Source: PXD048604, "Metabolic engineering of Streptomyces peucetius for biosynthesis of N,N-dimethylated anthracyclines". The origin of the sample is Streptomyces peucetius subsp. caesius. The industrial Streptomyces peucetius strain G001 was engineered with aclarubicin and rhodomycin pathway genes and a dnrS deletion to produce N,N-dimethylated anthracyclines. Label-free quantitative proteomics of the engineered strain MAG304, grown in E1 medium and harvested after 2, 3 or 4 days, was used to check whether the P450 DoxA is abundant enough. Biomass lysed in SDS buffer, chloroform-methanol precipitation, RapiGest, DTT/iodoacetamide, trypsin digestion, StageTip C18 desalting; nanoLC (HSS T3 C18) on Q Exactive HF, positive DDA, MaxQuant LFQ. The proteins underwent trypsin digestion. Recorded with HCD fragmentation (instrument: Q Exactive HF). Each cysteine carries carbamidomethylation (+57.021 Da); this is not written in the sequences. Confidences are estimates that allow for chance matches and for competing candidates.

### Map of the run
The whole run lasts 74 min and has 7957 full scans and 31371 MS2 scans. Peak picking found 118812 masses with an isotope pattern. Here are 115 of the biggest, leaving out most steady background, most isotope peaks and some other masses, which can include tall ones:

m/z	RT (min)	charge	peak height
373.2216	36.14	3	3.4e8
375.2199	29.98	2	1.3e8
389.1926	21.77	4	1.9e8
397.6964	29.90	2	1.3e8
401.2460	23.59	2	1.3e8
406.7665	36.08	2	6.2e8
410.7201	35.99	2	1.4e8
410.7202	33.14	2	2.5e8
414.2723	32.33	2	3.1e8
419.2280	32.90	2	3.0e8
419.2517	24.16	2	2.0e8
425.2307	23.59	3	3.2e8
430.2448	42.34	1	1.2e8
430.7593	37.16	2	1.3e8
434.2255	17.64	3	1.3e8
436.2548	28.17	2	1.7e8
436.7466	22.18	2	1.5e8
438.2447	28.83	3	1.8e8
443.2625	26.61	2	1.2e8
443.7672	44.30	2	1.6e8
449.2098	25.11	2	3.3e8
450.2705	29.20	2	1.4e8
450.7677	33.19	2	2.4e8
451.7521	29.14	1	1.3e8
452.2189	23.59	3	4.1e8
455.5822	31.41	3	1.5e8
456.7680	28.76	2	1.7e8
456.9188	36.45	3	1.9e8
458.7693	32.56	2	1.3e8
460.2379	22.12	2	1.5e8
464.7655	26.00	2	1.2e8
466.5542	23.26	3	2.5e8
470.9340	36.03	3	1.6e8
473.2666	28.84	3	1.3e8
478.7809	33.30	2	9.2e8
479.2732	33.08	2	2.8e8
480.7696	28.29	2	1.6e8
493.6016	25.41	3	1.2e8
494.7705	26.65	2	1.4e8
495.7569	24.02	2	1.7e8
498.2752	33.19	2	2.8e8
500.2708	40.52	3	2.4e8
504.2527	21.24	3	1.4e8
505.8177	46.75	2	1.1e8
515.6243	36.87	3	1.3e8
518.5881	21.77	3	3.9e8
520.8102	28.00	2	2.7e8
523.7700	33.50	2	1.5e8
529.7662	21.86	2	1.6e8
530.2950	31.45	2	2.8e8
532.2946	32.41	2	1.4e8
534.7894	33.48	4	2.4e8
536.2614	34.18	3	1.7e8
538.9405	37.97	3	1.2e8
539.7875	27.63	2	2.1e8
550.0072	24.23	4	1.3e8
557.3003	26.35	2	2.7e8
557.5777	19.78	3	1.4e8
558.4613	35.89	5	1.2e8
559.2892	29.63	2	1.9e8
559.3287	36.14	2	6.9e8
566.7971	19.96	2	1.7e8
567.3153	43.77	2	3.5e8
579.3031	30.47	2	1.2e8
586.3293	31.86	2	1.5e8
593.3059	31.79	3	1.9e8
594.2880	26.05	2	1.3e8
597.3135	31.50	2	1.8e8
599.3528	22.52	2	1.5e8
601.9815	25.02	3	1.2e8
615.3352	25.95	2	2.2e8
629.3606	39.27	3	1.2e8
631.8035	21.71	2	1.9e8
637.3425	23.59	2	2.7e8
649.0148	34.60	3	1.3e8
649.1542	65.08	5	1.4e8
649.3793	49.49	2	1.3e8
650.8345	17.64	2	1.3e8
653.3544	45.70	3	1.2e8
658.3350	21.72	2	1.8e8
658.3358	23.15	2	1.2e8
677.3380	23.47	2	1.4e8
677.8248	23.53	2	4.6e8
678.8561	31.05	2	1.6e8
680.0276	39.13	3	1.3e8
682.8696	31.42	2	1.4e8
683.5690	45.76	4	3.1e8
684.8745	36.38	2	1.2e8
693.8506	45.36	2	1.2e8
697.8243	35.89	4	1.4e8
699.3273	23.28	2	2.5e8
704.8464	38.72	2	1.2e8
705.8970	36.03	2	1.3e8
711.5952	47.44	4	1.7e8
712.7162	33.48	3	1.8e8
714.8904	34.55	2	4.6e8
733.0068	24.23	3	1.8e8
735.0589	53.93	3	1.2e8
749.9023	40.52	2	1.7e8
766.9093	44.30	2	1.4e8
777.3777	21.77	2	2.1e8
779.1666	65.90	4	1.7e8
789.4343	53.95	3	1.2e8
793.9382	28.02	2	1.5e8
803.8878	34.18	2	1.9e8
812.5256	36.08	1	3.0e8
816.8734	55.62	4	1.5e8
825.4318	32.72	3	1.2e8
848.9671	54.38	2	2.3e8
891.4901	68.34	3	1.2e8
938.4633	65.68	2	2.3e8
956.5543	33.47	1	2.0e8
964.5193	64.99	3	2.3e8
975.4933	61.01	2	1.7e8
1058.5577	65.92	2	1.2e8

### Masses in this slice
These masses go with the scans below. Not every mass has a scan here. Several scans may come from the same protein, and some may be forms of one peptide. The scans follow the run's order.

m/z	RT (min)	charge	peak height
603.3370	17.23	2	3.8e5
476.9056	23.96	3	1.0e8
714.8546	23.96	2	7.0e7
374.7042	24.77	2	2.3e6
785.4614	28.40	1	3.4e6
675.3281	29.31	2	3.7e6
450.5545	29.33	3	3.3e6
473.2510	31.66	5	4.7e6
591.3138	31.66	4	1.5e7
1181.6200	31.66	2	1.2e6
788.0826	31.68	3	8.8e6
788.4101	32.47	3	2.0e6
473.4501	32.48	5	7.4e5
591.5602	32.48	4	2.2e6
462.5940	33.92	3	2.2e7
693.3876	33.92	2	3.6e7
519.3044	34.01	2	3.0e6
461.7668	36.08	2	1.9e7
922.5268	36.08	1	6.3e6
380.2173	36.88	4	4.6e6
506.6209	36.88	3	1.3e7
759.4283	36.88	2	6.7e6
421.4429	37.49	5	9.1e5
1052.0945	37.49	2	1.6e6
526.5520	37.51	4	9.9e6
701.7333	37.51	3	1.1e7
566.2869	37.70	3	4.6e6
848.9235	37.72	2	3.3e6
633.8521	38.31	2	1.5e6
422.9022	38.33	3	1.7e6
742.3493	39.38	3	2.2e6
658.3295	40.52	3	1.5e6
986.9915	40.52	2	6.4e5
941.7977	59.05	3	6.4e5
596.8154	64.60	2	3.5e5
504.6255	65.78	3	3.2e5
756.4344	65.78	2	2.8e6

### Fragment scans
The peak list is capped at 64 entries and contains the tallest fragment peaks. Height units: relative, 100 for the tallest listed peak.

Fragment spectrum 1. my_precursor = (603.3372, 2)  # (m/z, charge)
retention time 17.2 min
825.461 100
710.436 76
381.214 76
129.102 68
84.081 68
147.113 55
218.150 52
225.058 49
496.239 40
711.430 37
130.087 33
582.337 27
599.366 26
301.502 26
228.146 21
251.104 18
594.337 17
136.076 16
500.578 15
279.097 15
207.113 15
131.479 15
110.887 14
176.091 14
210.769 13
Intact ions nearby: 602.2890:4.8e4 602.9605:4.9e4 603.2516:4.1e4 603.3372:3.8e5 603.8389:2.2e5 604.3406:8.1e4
Fragment ions: y1 at 147.11 | y2 at 218.15 | y3 at 381.21 | b7 at 825.46 | y1-H2O at 129.10 | y1-NH3 at 130.09 | precursor-H2O 2+ at 594.34 | immonium K-NH3 at 84.08 | immonium Y at 136.08
Candidate sequences:
1. LQLGWLNYAK: very low

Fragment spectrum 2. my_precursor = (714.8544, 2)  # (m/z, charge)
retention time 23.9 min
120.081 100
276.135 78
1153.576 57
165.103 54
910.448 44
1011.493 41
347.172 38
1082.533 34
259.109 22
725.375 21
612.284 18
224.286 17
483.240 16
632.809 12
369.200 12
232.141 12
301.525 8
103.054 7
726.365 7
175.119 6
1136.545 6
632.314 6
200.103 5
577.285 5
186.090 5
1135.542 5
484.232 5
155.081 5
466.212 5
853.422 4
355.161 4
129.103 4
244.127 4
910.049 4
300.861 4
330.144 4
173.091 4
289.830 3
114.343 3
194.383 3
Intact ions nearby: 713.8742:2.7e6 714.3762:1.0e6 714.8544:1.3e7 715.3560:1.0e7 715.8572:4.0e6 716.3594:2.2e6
Fragment ions: y1 at 175.12 | y2 at 232.14 | y3 at 369.20 | y4 at 483.24 | y5 at 612.28 | y6 at 725.38 | y7 at 853.42 | y8 at 910.45 | y9 at 1011.49 | y10 at 1082.53 | y11 at 1153.58 | y11 2+ at 577.29 | b2 at 276.14 | b3 at 347.17 | y4-NH3 at 466.21 | y11-H2O at 1135.54 | y11-NH3 at 1136.55 | y12-H2O 2+ at 632.31 | y12-NH3 2+ at 632.81 | b2-NH3 at 259.11 | b3-NH3 at 330.14 | int(AT-H2O) at 155.08 | int(AT) at 173.09 | int(QA) at 200.10 | int(AAT) at 244.13 | immonium F at 120.08
Candidate sequences:
1. FQAATGQLENHGR: high

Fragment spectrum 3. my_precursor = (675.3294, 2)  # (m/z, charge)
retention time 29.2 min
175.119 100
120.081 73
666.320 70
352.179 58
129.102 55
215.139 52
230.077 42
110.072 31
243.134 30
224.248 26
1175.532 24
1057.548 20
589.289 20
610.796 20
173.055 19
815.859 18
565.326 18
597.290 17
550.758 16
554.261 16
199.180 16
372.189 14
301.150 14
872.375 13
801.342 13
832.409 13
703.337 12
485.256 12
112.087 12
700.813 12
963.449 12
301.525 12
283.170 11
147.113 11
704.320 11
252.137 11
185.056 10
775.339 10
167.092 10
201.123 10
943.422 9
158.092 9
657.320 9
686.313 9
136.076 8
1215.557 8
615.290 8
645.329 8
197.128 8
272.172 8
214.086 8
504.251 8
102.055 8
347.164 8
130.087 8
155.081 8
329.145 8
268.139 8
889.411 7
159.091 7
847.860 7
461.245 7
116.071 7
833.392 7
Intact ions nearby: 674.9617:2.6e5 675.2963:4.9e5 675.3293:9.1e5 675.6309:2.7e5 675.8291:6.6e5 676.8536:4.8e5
Fragment ions: y1 at 175.12 | y3 at 347.16 | y6 at 703.34 | y6 2+ at 352.18 | y8 at 889.41 | y10 2+ at 554.26 | y11 2+ at 610.80 | b2 at 243.13 | b4 at 461.25 | b11 at 1175.53 | y1-NH3 at 158.09 | y4-H2O at 485.26 | y5-NH3 at 615.29 | y6-NH3 at 686.31 | y7-NH3 at 801.34 | y8-NH3 at 872.38 | y9-NH3 at 943.42 | b3-H2O at 372.19 | a1 at 102.06 | a2 at 215.14 | precursor-H2O 2+ at 666.32 | int(GD) at 173.06 | int(AADA) at 329.15 | immonium R-NH3 at 112.09 | immonium F at 120.08
Candidate sequences:
1. ELFAADAERGDR: fairly high

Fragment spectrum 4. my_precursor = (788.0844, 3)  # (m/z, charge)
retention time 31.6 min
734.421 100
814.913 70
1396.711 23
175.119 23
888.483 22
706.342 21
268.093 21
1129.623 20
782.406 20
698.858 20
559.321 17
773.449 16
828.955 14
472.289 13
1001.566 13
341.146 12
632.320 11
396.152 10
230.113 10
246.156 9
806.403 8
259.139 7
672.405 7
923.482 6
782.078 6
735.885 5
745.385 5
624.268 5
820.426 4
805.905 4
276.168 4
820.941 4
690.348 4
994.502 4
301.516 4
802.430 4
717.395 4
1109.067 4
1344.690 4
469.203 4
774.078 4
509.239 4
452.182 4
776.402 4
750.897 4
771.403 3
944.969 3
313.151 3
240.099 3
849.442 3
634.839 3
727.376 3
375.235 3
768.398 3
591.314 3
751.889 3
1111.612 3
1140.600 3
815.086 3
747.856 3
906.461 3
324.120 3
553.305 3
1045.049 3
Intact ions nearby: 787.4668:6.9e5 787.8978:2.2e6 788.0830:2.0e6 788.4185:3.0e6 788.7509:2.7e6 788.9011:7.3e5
Fragment ions: y1 at 175.12 | y2 at 276.17 | y3 at 375.24 | y6 at 734.42 | y7 at 849.44 | y12 at 1344.69 | y13 2+ at 750.90 | y14 2+ at 828.96 | y19 3+ at 745.39 | b5 at 591.31 | b6 at 706.34 | b14 2+ at 814.91 | b16 2+ at 944.97 | b17 2+ at 994.50 | y2-NH3 at 259.14 | y6-NH3 at 717.40 | y19-NH3 2+ at 1109.07 | b12-H2O at 1396.71 | b12-H2O 2+ at 698.86 | b14-H2O 2+ at 805.91 | b14-NH3 2+ at 806.40 | precursor-H2O 3+ at 782.08 | precursor-NH3 3+ at 782.41
Candidate sequences:
1. KGYIEDRRPNANVDPYVVTR: high

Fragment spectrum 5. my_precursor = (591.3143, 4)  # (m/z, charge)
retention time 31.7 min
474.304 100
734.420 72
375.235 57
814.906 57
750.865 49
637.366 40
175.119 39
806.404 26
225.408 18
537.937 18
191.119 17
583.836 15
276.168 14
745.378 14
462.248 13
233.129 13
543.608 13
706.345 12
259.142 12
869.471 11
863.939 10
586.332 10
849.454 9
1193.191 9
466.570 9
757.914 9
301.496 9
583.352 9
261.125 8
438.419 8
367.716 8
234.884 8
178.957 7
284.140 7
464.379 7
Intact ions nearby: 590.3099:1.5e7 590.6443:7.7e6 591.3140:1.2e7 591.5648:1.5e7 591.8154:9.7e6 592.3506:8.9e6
The same neutral mass as scan 4, at another charge and at about the same time. Recurring here: that scan's b6, b14 2+, y1, y2, y3, y6, y7 and y19 3+.
Fragment ions: y1 at 175.12 | y2 at 276.17 | y3 at 375.24 | y4 at 474.30 | y5 at 637.37 | y6 at 734.42 | y6 2+ at 367.72 | y7 at 849.45 | y19 3+ at 745.38 | b6 at 706.35 | b14 2+ at 814.91 | b14 3+ at 543.61 | y2-NH3 at 259.14 | b14-NH3 2+ at 806.40 | int(PY-CO) at 233.13 | int(PY) at 261.13
Candidate sequences:
1. KGYIEDRRPNANVDPYVVTR: fairly high

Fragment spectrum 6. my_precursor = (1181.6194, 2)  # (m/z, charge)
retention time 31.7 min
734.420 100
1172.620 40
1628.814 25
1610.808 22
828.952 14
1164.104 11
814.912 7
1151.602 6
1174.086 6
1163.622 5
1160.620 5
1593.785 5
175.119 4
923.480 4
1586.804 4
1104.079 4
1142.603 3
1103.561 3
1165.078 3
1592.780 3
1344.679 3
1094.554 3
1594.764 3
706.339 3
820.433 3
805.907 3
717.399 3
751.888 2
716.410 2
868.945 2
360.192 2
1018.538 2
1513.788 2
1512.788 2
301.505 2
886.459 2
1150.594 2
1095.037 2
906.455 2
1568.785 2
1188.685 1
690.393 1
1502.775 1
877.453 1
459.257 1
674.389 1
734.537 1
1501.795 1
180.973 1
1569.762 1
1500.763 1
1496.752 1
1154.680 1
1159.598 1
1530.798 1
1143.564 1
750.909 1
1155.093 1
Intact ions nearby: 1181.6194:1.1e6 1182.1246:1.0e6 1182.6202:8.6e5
The same neutral mass as scan 5, in a different charge state and at about the same time. The peaks in common include scan 5's b6, b14 2+, y1 and y6.
Fragment ions: y1 at 175.12 | y6 at 734.42 | y12 at 1344.68 | y13 2+ at 750.91 | y14 2+ at 828.95 | y15 2+ at 886.46 | b6 at 706.34 | b8 at 1018.54 | b13 at 1513.79 | b14 at 1628.81 | b14 2+ at 814.91 | b19 2+ at 1094.55 | y6-H2O at 716.41 | y6-NH3 at 717.40 | y14-NH3 2+ at 820.43 | y15-H2O 2+ at 877.45 | b13-NH3 at 1496.75 | b14-H2O at 1610.81 | b14-H2O 2+ at 805.91 | precursor-H2O 2+ at 1172.62 | int(PYV) at 360.19 | int(PYVV) at 459.26
Candidate sequences:
1. KGYIEDRRPNANVDPYVVTR: fairly high

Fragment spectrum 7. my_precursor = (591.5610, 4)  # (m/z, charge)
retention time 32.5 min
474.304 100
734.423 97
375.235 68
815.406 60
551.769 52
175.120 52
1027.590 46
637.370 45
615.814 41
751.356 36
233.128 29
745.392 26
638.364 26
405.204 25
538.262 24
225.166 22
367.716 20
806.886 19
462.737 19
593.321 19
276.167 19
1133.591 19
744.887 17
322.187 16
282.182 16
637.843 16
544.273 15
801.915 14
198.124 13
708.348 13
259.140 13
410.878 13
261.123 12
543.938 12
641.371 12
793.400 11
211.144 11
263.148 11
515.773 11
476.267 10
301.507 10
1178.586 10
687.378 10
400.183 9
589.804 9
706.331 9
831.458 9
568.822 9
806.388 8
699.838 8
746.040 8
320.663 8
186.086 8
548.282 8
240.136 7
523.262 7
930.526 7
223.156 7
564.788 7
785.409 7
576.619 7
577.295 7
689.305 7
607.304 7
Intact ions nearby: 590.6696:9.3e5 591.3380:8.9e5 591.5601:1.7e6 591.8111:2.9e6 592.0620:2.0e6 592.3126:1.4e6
Compared with scan 4, this peptide measures about 0.98 Da heavier. Shared peaks include scan 4's b6, y1, y2, y3 and y6. Moved by the same mass, divided by the ion's charge: scan 4's b14 2+ to 815.41.
Fragment ions: y1 at 175.12 | y2 at 276.17 | y3 at 375.24 | y4 at 474.30 | y5 at 637.37 | y6 at 734.42 | y6 2+ at 367.72 | y10 at 1133.59 | b6 at 706.33 | b10 2+ at 615.81 | b10 3+ at 410.88 | b12 2+ at 708.35 | b14 2+ at 815.41 | b14 3+ at 543.94 | y2-NH3 at 259.14 | y9-NH3 2+ at 523.26 | b6-NH3 at 689.31 | b10-NH3 2+ at 607.30 | b12-NH3 2+ at 699.84 | b14-H2O 2+ at 806.39 | b14-NH3 2+ at 806.89 | int(AN) at 186.09 | int(PY-CO) at 233.13 | int(PY) at 261.12 | int(N[Deamidated]ANV) at 400.18 | b14 3+ iso1 at 544.27
Candidate sequences:
1. KGYIEDRRPN[Deamidated]ANVDPYVVTR: medium

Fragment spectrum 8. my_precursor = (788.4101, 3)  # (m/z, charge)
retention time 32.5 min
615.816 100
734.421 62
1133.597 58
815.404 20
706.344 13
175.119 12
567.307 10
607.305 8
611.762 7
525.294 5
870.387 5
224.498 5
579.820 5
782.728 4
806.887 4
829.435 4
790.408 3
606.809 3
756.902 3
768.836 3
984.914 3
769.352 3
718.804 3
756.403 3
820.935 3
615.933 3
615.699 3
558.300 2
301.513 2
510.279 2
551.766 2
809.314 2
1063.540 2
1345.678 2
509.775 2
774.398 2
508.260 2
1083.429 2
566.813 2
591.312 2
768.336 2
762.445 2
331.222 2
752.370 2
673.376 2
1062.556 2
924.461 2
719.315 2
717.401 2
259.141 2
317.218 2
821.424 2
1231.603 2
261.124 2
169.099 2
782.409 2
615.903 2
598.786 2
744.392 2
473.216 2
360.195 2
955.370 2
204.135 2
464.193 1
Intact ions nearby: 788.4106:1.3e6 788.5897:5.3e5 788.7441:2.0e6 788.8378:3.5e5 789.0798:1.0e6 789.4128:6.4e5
Compared with scan 4, the neutral mass is about 0.98 Da heavier. The peaks in common include that scan's b5, b6, y1 and y6. Moved by the same mass, divided by the ion's charge: scan 4's b14 2+ to 815.40, y12 to 1345.68, y14 2+ to 829.44.
Fragment ions: y1 at 175.12 | y6 at 734.42 | y9 at 1062.56 | y10 at 1133.60 | y10 2+ at 567.31 | y12 at 1345.68 | y14 2+ at 829.44 | b5 at 591.31 | b6 at 706.34 | b8 2+ at 509.78 | b9 2+ at 558.30 | b10 2+ at 615.82 | b14 2+ at 815.40 | y2-NH3 at 259.14 | y6-NH3 at 717.40 | y11-NH3 at 1231.60 | y14-NH3 2+ at 820.94 | b2-NH3 at 169.10 | b10-H2O 2+ at 606.81 | b10-NH3 2+ at 607.31 | b14-NH3 2+ at 806.89 | precursor-H2O 3+ at 782.41 | precursor-NH3 3+ at 782.73 | int(PY) at 261.12 | int(PYV) at 360.20 | int(DRRP) at 525.29 | b8 2+ iso1 at 510.28
Candidate sequences:
1. KGYIEDRRPN[Deamidated]ANVDPYVVTR: fairly high

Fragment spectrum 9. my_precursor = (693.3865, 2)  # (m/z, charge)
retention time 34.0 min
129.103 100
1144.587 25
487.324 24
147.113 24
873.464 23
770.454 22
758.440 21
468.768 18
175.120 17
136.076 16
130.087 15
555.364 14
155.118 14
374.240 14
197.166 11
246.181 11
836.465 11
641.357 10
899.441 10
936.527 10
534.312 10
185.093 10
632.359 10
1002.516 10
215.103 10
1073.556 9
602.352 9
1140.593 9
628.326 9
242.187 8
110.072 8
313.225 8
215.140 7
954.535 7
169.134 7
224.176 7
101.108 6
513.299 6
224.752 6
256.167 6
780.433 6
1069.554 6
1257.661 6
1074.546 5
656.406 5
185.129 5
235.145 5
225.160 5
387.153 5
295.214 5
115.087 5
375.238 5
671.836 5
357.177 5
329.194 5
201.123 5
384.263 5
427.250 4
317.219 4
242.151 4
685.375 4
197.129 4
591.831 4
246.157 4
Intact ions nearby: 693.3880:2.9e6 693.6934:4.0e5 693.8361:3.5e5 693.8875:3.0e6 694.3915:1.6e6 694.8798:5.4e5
Fragment ions: y1 at 147.11 | y2 at 246.18 | y3 at 317.22 | y4 at 374.24 | y5 at 487.32 | y6 at 602.35 | y8 at 758.44 | y9 at 873.46 | y10 at 1002.52 | y11 at 1073.56 | y12 at 1144.59 | y13 at 1257.66 | b2 at 242.19 | b3 at 313.23 | b4 at 384.26 | b5 at 513.30 | b6 at 628.33 | b9 at 899.44 | b11 at 1069.55 | b12 at 1140.59 | y1-H2O at 129.10 | y1-NH3 at 130.09 | b2-H2O at 224.18 | b2-NH3 at 225.16 | b3-H2O at 295.21 | a1 at 101.11 | int(LA) at 185.13 | int(VD) at 215.10 | int(LGA) at 242.15 | int(LAA) at 256.17 | int(DLGA) at 357.18 | int(AAEN[Deamidated]) at 387.15
Candidate sequences:
1. KLAAEN[Deamidated]GVDLGAVK: high

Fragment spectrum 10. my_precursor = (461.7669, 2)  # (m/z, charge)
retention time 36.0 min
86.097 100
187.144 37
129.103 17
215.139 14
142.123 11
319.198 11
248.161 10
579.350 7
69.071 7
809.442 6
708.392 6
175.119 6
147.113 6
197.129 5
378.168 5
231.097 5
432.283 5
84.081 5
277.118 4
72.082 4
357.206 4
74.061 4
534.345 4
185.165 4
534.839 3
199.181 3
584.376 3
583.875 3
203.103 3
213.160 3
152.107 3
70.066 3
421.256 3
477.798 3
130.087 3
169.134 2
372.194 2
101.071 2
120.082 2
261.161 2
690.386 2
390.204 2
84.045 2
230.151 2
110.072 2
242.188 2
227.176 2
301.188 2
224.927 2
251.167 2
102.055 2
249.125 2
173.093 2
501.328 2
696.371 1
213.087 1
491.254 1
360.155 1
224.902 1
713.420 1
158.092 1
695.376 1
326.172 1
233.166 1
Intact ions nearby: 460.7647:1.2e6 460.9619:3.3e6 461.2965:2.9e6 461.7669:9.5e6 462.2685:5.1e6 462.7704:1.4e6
Fragment ions: y1 at 147.11 | y2 at 248.16 | y3 at 319.20 | y4 at 432.28 | y5 at 579.35 | y6 at 708.39 | y7 at 809.44 | b2 at 215.14 | b4 at 491.25 | y1-H2O at 129.10 | y1-NH3 at 130.09 | y2-H2O at 230.15 | y3-H2O at 301.19 | y6-H2O at 690.39 | b2-H2O at 197.13 | b3-H2O at 326.17 | a2 at 187.14 | int(AT) at 173.09 | int(TE-CO) at 203.10 | int(TE-H2O) at 213.09 | int(TE) at 231.10 | int(FL-CO) at 233.17 | int(EF-CO) at 249.13 | int(FL) at 261.16 | int(EF) at 277.12 | int(TEF-H2O) at 360.16 | int(EFL-H2O) at 372.19 | int(TEF) at 378.17 | int(EFL) at 390.20 | immonium T at 74.06 | immonium E-H2O at 84.05 | immonium K-NH3 at 84.08 | immonium L/I at 86.10 | immonium E at 102.06 | immonium F at 120.08
Candidate sequences:
1. ITEFLATK: fairly high
2. ITEFIATK: very low
Leucine and isoleucine cannot be told apart here.

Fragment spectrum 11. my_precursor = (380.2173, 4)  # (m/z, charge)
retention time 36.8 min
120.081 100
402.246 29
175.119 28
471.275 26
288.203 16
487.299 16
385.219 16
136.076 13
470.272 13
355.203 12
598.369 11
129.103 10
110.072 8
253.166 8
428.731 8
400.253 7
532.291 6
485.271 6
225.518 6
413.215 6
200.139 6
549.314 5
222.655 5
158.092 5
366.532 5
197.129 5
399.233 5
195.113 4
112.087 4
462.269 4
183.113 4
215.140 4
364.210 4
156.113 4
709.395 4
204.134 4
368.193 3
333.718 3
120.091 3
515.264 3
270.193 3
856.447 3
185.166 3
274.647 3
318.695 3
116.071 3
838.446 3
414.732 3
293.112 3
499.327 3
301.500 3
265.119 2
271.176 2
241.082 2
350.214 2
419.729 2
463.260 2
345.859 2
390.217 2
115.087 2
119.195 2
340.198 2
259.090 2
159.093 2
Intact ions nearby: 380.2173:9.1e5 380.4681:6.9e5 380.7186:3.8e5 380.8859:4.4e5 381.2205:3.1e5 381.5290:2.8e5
Fragment ions: y1 at 175.12 | y2 at 288.20 | y3 at 402.25 | y4 at 549.31 | b2 at 270.19 | b3 at 399.23 | b4 at 470.27 | b5 at 598.37 | b6 2+ at 364.21 | b7 at 856.45 | b7 2+ at 428.73 | b8 2+ at 485.27 | y1-NH3 at 158.09 | y2-NH3 at 271.18 | y3-NH3 at 385.22 | y4-NH3 at 532.29 | b2-NH3 at 253.17 | b6-H2O at 709.40 | b6-H2O 2+ at 355.20 | b7-H2O at 838.45 | b7-H2O 2+ at 419.73 | int(AK) at 200.14 | immonium R-NH3 at 112.09 | immonium F at 120.08
Candidate sequences:
1. LREAKEELFNLR: high

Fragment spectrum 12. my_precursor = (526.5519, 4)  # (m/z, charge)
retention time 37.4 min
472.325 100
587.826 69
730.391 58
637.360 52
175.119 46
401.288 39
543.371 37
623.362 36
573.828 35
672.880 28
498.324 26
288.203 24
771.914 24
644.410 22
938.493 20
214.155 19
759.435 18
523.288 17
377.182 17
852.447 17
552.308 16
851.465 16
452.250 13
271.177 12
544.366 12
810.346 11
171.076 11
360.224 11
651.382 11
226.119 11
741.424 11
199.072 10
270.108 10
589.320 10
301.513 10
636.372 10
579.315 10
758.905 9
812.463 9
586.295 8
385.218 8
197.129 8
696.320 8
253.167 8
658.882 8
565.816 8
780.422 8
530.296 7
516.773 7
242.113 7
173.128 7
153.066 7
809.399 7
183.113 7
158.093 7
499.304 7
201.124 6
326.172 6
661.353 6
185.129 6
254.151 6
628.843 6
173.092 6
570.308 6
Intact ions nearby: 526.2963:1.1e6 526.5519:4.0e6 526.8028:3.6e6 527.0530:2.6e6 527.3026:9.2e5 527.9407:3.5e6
Fragment ions: y1 at 175.12 | y2 at 288.20 | y3 at 401.29 | y4 at 472.33 | y6 at 644.41 | y7 at 759.44 | b3 at 385.22 | b7 2+ at 452.25 | b9 2+ at 552.31 | b10 2+ at 587.83 | b11 2+ at 637.36 | b12 2+ at 672.88 | b13 2+ at 730.39 | y1-NH3 at 158.09 | y2-NH3 at 271.18 | y7-H2O at 741.42 | y8-H2O at 812.46 | b2-NH3 at 253.17 | b5-NH3 at 661.35 | b10-NH3 2+ at 579.32 | b11-NH3 2+ at 628.84 | b14-H2O 2+ at 771.91 | int(TA) at 173.09 | int(VT-CO) at 173.13 | int(VT-H2O) at 183.11 | int(AL) at 185.13 | int(VT) at 201.12 | int(PQ) at 226.12
Candidate sequences:
1. IRDRHPQVTAVADTAALIR: high

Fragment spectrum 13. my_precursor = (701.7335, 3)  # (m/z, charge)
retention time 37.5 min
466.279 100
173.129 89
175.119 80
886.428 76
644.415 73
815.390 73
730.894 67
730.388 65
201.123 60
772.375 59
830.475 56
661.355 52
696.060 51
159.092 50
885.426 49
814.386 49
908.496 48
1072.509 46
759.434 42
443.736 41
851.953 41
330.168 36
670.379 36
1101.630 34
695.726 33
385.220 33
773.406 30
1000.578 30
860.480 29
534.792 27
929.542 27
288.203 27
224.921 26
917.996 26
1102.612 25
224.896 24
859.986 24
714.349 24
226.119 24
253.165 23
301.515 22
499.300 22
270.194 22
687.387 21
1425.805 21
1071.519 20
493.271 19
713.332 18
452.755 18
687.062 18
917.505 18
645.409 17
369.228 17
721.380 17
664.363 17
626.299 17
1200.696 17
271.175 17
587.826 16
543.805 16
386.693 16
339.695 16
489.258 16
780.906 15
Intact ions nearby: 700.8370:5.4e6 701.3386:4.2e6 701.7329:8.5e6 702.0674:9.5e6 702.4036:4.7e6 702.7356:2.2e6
Same neutral mass as scan 12, in a different charge state and at about the same time. The peaks in common include scan 12's b3, b10 2+, b13 2+, y1, y2, y6 and y7.
Fragment ions: y1 at 175.12 | y2 at 288.20 | y6 at 644.42 | y7 at 759.43 | y8 at 830.48 | y9 at 929.54 | y10 at 1000.58 | y11 at 1101.63 | y12 at 1200.70 | y14 at 1425.81 | y16 2+ at 859.99 | y17 2+ at 917.51 | b2 at 270.19 | b3 at 385.22 | b5 2+ at 339.70 | b10 2+ at 587.83 | b13 2+ at 730.39 | b16 2+ at 851.95 | b17 2+ at 908.50 | y2-NH3 at 271.18 | b2-NH3 at 253.17 | b5-NH3 at 661.36 | b7-NH3 2+ at 443.74 | b8-NH3 2+ at 493.27 | b12-NH3 2+ at 664.36 | b13-H2O 2+ at 721.38 | precursor-H2O 3+ at 695.73 | precursor-NH3 3+ at 696.06 | int(PQ) at 226.12 | b13 2+ iso1 at 730.89 | y16 2+ iso1 at 860.48
Candidate sequences:
1. IRDRHPQVTAVADTAALIR: high
Looks chimeric with: SLEWATSCPPPR, charge 2, m/z 700.84; its peaks: b2 at 201.12 | b3 at 330.17 | y3 at 369.23 | y4 at 466.28 | y7 at 814.39 | y8 at 885.43

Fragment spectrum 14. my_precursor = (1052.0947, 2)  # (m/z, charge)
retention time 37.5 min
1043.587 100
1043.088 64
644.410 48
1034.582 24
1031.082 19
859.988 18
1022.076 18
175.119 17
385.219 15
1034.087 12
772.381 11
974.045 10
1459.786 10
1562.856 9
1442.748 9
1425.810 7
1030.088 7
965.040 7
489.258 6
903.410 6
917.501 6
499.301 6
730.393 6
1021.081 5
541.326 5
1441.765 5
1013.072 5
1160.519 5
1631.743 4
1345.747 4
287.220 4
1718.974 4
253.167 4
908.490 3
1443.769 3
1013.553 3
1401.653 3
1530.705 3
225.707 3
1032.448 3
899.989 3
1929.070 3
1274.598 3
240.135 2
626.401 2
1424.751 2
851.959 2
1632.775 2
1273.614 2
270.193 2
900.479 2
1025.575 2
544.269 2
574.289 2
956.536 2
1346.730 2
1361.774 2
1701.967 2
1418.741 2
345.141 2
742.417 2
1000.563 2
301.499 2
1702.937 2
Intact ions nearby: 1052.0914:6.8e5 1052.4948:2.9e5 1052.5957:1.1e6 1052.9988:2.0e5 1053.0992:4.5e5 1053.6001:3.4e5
The same neutral mass as scan 12, in a different charge state and at about the same time. Shared peaks include that scan's b3, b13 2+, y1 and y6.
Fragment ions: y1 at 175.12 | y6 at 644.41 | y14 at 1425.81 | y15 at 1562.86 | y16 at 1718.97 | y16 2+ at 859.99 | y17 2+ at 917.50 | b2 at 270.19 | b3 at 385.22 | b4 at 541.33 | b13 at 1459.79 | b13 2+ at 730.39 | b16 2+ at 851.96 | b17 2+ at 908.49 | b18 at 1929.07 | b18 2+ at 965.04 | y6-H2O at 626.40 | y7-NH3 at 742.42 | b2-NH3 at 253.17 | b13-H2O at 1441.77 | b13-NH3 at 1442.75 | b17-NH3 2+ at 899.99 | precursor-H2O 2+ at 1043.09 | precursor-NH3 2+ at 1043.59
Candidate sequences:
1. IRDRHPQVTAVADTAALIR: high

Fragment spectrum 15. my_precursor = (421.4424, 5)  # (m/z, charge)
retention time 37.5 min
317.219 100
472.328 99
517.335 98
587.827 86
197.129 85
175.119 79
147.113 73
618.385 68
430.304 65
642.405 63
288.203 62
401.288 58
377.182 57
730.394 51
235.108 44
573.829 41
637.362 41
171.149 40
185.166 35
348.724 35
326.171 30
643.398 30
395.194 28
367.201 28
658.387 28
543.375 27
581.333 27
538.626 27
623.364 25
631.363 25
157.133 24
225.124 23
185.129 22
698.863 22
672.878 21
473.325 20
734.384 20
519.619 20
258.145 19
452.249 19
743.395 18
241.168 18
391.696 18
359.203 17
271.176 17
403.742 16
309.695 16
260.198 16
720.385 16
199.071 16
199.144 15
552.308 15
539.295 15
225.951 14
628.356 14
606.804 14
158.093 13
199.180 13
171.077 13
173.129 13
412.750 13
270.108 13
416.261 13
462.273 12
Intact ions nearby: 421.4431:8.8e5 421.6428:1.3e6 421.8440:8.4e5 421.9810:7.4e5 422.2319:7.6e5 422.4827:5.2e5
The same neutral mass as scan 12, in a different charge state and at about the same time. Shared peaks include that scan's b10 2+, b11 2+, b12 2+, b13 2+, y1, y2, y3 and y4.
Fragment ions: y1 at 175.12 | y2 at 288.20 | y3 at 401.29 | y4 at 472.33 | b7 2+ at 452.25 | b9 2+ at 552.31 | b10 2+ at 587.83 | b11 2+ at 637.36 | b12 2+ at 672.88 | b13 2+ at 730.39 | y1-NH3 at 158.09 | y2-NH3 at 271.18 | b11-H2O 2+ at 628.36
Candidate sequences:
1. IRDRHPQVTAVADTAALIR: high

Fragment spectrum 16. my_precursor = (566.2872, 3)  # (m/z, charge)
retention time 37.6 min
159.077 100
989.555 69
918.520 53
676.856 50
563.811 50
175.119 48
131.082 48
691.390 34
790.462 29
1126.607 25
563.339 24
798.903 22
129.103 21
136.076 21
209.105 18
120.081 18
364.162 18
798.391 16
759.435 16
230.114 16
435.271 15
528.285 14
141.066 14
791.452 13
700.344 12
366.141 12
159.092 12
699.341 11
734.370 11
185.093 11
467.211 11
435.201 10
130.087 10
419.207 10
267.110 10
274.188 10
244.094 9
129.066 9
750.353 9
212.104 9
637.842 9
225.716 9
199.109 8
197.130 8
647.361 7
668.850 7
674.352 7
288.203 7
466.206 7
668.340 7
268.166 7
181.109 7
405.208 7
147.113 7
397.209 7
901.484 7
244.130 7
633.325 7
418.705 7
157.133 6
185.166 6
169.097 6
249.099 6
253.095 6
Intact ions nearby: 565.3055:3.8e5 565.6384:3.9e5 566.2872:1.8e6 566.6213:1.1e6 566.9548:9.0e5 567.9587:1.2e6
Fragment ions: y1 at 175.12 | y2 at 288.20 | y3 at 435.27 | y4 at 563.34 | y5 at 691.39 | y6 at 790.46 | y7 at 918.52 | y8 at 989.56 | y9 at 1126.61 | y9 2+ at 563.81 | y11 2+ at 676.86 | y12 2+ at 734.37 | y14 2+ at 798.39 | b2 at 159.08 | b3 at 230.11 | y5-NH3 at 674.35 | y7-NH3 at 901.48 | y11-NH3 2+ at 668.34 | b2-H2O at 141.07 | b3-H2O at 212.10 | a2 at 131.08 | int(GA) at 129.07 | int(HA-CO) at 181.11 | int(HA) at 209.11 | int(GAD) at 244.09 | int(EH-H2O) at 249.10 | int(EH) at 267.11 | int(PEH) at 364.16 | int(PEHA) at 435.20 | int(EHAQ) at 466.21 | immonium F at 120.08
Candidate sequences:
1. TGADPEHAQVQQFLR: high

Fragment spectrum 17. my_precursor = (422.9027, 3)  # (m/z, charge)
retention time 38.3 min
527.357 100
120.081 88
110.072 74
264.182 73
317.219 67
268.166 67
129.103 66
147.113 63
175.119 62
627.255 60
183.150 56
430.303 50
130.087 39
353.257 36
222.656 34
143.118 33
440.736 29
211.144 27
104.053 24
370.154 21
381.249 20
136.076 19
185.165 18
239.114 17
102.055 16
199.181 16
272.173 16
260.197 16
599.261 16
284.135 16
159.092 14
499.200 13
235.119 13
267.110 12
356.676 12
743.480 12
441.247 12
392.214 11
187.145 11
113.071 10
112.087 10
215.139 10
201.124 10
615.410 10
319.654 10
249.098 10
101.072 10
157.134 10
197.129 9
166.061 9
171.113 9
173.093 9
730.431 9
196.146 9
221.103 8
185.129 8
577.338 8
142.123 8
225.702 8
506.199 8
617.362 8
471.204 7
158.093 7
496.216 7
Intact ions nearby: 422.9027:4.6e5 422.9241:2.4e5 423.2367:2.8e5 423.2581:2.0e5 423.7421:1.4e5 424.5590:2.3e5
Fragment ions: y1 at 147.11 | y2 at 260.20 | y3 at 317.22 | y4 at 430.30 | y5 at 527.36 | y5 2+ at 264.18 | b3 at 370.15 | b4 at 499.20 | b6 at 627.26 | y1-H2O at 129.10 | y1-NH3 at 130.09 | a4 at 471.20 | a6 at 599.26 | int(GIP) at 268.17 | int(GIPL) at 381.25 | immonium E at 102.06 | immonium M at 104.05 | immonium H at 110.07
Candidate sequences:
1. MTHEAGIPLGLK: high

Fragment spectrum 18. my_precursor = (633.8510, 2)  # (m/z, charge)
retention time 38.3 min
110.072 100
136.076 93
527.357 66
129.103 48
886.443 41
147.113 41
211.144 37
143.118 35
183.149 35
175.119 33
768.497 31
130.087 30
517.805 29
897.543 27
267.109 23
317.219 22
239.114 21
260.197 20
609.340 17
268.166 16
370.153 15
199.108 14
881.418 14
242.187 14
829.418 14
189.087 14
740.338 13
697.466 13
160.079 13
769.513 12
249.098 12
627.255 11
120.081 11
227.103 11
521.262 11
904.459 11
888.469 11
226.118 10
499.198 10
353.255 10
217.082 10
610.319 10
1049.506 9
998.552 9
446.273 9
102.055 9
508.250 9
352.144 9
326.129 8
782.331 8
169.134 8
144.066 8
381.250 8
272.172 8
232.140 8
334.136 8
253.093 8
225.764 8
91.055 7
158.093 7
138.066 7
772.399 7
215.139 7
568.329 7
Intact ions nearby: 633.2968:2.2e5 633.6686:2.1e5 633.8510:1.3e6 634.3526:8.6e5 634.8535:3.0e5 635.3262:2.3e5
The same neutral mass as scan 17, at another charge and at about the same time. Shared peaks include that scan's b3, b4, b6, y1, y2, y3 and y5.
Fragment ions: y1 at 147.11 | y2 at 260.20 | y3 at 317.22 | y5 at 527.36 | y7 at 697.47 | y8 at 768.50 | y9 at 897.54 | y10 2+ at 517.81 | y11 2+ at 568.33 | b3 at 370.15 | b4 at 499.20 | b6 at 627.26 | b7 at 740.34 | y1-H2O at 129.10 | y1-NH3 at 130.09 | y2-H2O at 242.19 | b3-H2O at 352.14 | int(GIP) at 268.17 | int(GIPL) at 381.25 | immonium E at 102.06 | immonium H at 110.07
Candidate sequences:
1. MTHEAGIPLGLK: high
Looks chimeric with: DTYGGYYTLGR, charge 2, m/z 633.29; its peaks: y1 at 175.12 | b2 at 217.08 | y2 at 232.14 | y4 at 446.27 | y5 at 609.34 | y6 at 772.40 | y7 at 829.42 | y8 at 886.44 | y9 at 1049.51

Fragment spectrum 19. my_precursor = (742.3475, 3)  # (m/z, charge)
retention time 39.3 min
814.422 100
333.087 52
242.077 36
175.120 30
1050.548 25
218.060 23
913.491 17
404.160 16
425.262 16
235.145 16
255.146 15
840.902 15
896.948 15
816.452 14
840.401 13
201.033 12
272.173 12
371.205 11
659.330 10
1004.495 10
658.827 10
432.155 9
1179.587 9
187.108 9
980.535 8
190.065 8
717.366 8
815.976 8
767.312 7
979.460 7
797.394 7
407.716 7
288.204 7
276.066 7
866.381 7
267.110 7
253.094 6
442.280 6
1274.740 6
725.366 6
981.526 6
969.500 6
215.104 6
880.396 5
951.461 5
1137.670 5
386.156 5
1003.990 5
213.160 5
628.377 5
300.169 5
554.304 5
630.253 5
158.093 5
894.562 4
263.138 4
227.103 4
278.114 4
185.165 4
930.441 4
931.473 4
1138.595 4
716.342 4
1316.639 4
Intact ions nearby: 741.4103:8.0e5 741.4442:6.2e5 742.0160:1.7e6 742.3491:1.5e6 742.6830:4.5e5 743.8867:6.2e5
Fragment ions: y1 at 175.12 | y2 at 288.20 | y3 at 425.26 | y4 at 554.30 | y5 at 717.37 | y6 at 814.42 | y6 2+ at 407.72 | y7 at 913.49 | y8 at 1050.55 | y9 at 1179.59 | y10 at 1316.64 | y10 2+ at 658.83 | y11 2+ at 716.34 | y13 2+ at 840.40 | y14 2+ at 896.95 | y16 2+ at 1003.99 | b2 at 218.06 | b3 at 333.09 | b4 at 432.16 | y1-NH3 at 158.09 | y6-NH3 at 797.39 | a2 at 190.07 | a4 at 404.16 | int(VI-CO) at 185.17 | int(DV-CO) at 187.11 | int(VI) at 213.16 | int(DV) at 215.10 | int(DH) at 253.09 | int(HE) at 267.11 | int(CD) at 276.07 | y10 2+ iso1 at 659.33 | y13 2+ iso1 at 840.90 | y16 2+ iso1 at 1004.50
Candidate sequences:
1. GCDVITFDHEHVPYEHLR with an M+1 precursor: high

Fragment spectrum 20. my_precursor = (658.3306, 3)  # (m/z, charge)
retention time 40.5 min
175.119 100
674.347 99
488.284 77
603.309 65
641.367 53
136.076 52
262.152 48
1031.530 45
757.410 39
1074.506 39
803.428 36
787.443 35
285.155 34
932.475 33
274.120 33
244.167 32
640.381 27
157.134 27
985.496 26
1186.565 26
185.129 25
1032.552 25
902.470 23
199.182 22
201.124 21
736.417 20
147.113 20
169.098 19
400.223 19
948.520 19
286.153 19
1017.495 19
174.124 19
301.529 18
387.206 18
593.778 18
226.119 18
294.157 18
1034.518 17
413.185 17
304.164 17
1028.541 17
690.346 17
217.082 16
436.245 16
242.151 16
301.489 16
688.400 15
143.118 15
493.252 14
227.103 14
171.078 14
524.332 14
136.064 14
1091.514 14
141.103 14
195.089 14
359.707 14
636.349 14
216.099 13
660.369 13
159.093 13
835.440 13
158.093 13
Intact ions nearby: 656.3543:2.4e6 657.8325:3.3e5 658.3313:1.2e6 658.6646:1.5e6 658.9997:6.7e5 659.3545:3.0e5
Fragment ions: y1 at 175.12 | y2 at 304.16 | y4 at 488.28 | y5 at 603.31 | y6 at 674.35 | y7 at 787.44 | y8 at 902.47 | y9 at 1017.50 | y10 at 1074.51 | b7 at 736.42 | b11 at 1186.57 | b11 2+ at 593.78 | y1-NH3 at 158.09 | y2-H2O at 286.15 | y3-NH3 at 400.22 | b7-H2O 2+ at 359.71 | int(VGH) at 294.16 | immonium Y at 136.08
Candidate sequences:
1. KVGHVNTYGDDLADALER: high

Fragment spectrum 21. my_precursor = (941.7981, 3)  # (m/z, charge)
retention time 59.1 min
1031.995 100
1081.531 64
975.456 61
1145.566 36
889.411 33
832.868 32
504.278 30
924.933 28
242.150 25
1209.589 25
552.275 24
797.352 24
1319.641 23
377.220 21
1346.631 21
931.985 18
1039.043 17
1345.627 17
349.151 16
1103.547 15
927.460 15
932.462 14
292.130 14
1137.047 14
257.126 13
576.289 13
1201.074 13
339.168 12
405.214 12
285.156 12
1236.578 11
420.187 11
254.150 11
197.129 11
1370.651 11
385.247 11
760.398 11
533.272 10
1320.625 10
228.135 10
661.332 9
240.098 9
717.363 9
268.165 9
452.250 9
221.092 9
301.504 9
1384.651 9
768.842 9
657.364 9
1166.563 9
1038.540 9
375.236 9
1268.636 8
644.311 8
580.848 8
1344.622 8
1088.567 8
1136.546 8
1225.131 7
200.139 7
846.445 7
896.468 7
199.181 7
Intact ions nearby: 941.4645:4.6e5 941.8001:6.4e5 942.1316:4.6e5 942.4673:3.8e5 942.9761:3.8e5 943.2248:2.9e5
Fragment ions: y3 at 375.24 | y4 at 504.28 | y7 at 846.45 | y9 at 1103.55 | y9 2+ at 552.28 | y13 2+ at 768.84 | y14 2+ at 797.35 | y15 2+ at 832.87 | y16 2+ at 889.41 | y17 2+ at 924.93 | y18 2+ at 975.46 | y19 2+ at 1032.00 | y20 2+ at 1081.53 | y21 2+ at 1145.57 | y22 2+ at 1209.59 | b3 at 242.15 | b4 at 405.21 | b5 at 533.27 | b6 at 661.33 | b7 at 760.40 | y21-H2O 2+ at 1136.55 | y21-NH3 2+ at 1137.05 | y22-NH3 2+ at 1201.07 | b6-NH3 at 644.31 | a4 at 377.22 | int(QV-CO) at 200.14 | int(GY) at 221.09 | int(QV) at 228.14 | int(QQ) at 257.13 | int(YQ) at 292.13 | int(GYQ) at 349.15 | int(VLTA) at 385.25 | int(YQQ) at 420.19
Candidate sequences:
1. ALGYQQVLTALAGGCTDQEARDETVR with an M+1 precursor: high

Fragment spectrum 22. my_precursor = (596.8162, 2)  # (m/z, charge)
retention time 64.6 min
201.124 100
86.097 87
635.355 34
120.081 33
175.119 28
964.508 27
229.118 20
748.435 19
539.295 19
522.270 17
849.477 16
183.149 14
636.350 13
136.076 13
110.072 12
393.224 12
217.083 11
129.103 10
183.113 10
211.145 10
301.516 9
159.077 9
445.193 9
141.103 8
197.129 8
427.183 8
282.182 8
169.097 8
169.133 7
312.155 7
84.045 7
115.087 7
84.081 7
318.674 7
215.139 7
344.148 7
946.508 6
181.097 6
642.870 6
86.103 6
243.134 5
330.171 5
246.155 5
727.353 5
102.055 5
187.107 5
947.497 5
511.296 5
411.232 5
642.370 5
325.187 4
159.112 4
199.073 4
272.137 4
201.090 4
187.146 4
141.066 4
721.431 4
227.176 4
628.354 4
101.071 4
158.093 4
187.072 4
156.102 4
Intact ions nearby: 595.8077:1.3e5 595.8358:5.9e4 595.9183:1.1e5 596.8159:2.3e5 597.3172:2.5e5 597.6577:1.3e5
Fragment ions: y1 at 175.12 | y2 at 246.16 | y3 at 393.22 | y4 at 522.27 | y5 at 635.36 | y6 at 748.44 | y7 at 849.48 | y8 at 964.51 | y9 2+ at 539.30 | b2 at 229.12 | b3 at 344.15 | b4 at 445.19 | y1-NH3 at 158.09 | y8-H2O at 946.51 | y8-NH3 at 947.50 | b4-H2O at 427.18 | a2 at 201.12 | int(TL-CO) at 187.15 | int(TL-H2O) at 197.13 | int(DT-H2O) at 199.07 | int(TL) at 215.14 | int(DT) at 217.08 | int(LL) at 227.18 | int(LE) at 243.13 | immonium E-H2O at 84.05 | immonium L/I at 86.10 | immonium E at 102.06 | immonium F at 120.08
Candidate sequences:
1. DLDTLLEFAR: high

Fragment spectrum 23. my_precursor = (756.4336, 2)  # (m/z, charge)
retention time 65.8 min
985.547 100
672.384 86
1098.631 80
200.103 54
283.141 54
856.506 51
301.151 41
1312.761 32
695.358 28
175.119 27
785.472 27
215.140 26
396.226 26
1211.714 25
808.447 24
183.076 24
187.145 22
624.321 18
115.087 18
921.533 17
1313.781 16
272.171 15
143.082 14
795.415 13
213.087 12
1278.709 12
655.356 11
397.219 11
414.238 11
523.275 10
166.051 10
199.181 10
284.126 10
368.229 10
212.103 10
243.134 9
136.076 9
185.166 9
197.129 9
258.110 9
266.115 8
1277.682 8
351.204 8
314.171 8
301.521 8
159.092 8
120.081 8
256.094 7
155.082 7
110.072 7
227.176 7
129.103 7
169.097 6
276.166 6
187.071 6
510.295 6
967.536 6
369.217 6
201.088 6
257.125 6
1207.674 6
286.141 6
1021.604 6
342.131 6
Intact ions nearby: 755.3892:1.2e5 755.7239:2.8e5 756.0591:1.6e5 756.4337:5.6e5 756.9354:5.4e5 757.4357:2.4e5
Fragment ions: y1 at 175.12 | y2 at 276.17 | y5 at 672.38 | y6 at 785.47 | y7 at 856.51 | y8 at 985.55 | y9 at 1098.63 | y10 at 1211.71 | y11 at 1312.76 | b2 at 200.10 | b3 at 301.15 | b4 at 414.24 | y5-NH3 at 655.36 | y8-H2O at 967.54 | b2-NH3 at 183.08 | b3-H2O at 283.14 | b3-NH3 at 284.13 | b4-H2O at 396.23 | b5-NH3 at 510.30 | int(TL-CO) at 187.15 | int(TL-H2O) at 197.13 | int(LI-CO) at 199.18 | int(EA) at 201.09 | int(TL) at 215.14 | int(LI) at 227.18 | int(IE) at 243.13 | int(IEA) at 314.17 | immonium W at 159.09
Candidate sequences:
1. AQTLIEALPWLTR: high
Looks chimeric with: AADGTEETIVADAVLIATGGHPR, charge 3, m/z 755.39; its peaks: b2 at 143.08 | b3 at 258.11 | y2 at 272.17 | y5 at 523.28 | y6 at 624.32 | y7 at 695.36 | y8 at 808.45 | y9 at 921.53

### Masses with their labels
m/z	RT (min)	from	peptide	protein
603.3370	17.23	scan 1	LQLGWLNYAK (only a guess)	-
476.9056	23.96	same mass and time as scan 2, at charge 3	FQAATGQLENHGR	rpmC
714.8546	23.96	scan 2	FQAATGQLENHGR	rpmC
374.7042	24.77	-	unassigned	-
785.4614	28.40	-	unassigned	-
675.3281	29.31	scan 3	ELFAADAERGDR	-
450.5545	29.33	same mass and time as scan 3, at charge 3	ELFAADAERGDR	-
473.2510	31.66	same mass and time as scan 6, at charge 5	KGYIEDRRPNANVDPYVVTR	-
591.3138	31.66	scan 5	KGYIEDRRPNANVDPYVVTR	-
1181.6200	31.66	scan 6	KGYIEDRRPNANVDPYVVTR	-
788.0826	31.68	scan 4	KGYIEDRRPNANVDPYVVTR	-
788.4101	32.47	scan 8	KGYIEDRRPN[Deamidated]ANVDPYVVTR	-
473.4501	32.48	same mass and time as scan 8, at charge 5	KGYIEDRRPN[Deamidated]ANVDPYVVTR	-
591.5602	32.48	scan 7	KGYIEDRRPN[Deamidated]ANVDPYVVTR (uncertain)	-
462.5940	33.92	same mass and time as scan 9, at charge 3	KLAAEN[Deamidated]GVDLGAVK	-
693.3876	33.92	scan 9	KLAAEN[Deamidated]GVDLGAVK	-
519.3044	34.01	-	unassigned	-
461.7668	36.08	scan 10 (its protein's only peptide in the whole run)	ITEFLATK	YciI family protein (A0ABY6IFC5) (rests on one peptide)
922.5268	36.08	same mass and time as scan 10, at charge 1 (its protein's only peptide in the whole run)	ITEFLATK	YciI family protein (A0ABY6IFC5) (rests on one peptide)
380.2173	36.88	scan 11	LREAKEELFNLR	rpmC
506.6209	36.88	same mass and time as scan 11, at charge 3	LREAKEELFNLR	rpmC
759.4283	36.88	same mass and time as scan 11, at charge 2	LREAKEELFNLR	rpmC
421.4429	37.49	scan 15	IRDRHPQVTAVADTAALIR	-
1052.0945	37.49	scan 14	IRDRHPQVTAVADTAALIR	-
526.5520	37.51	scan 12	IRDRHPQVTAVADTAALIR	-
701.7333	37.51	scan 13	IRDRHPQVTAVADTAALIR	-
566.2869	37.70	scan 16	TGADPEHAQVQQFLR	-
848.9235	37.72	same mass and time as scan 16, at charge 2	TGADPEHAQVQQFLR	-
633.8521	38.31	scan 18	MTHEAGIPLGLK	purK
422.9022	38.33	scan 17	MTHEAGIPLGLK	purK
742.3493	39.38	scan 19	GCDVITFDHEHVPYEHLR with an M+1 precursor	purK
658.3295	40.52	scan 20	KVGHVNTYGDDLADALER	purK
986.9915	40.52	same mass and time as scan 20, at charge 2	KVGHVNTYGDDLADALER	purK
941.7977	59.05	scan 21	ALGYQQVLTALAGGCTDQEARDETVR with an M+1 precursor	-
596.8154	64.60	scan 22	DLDTLLEFAR	purK
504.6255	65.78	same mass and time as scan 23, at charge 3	AQTLIEALPWLTR	-
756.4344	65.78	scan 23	AQTLIEALPWLTR	-

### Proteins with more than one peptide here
- Scans 2 and 11: 2 peptides of Large ribosomal subunit protein uL29 (rpmC, A0ABY6IA89). These scans cover residues 22-46 of its 74 residues.
- Scans 17, 18, 19, 20 and 22: 4 peptides of N5-carboxyaminoimidazole ribonucleotide synthase (purK, A0ABY6IHK2). These scans cover residues 10-21, 47-74 and 345-362 of its 376 residues.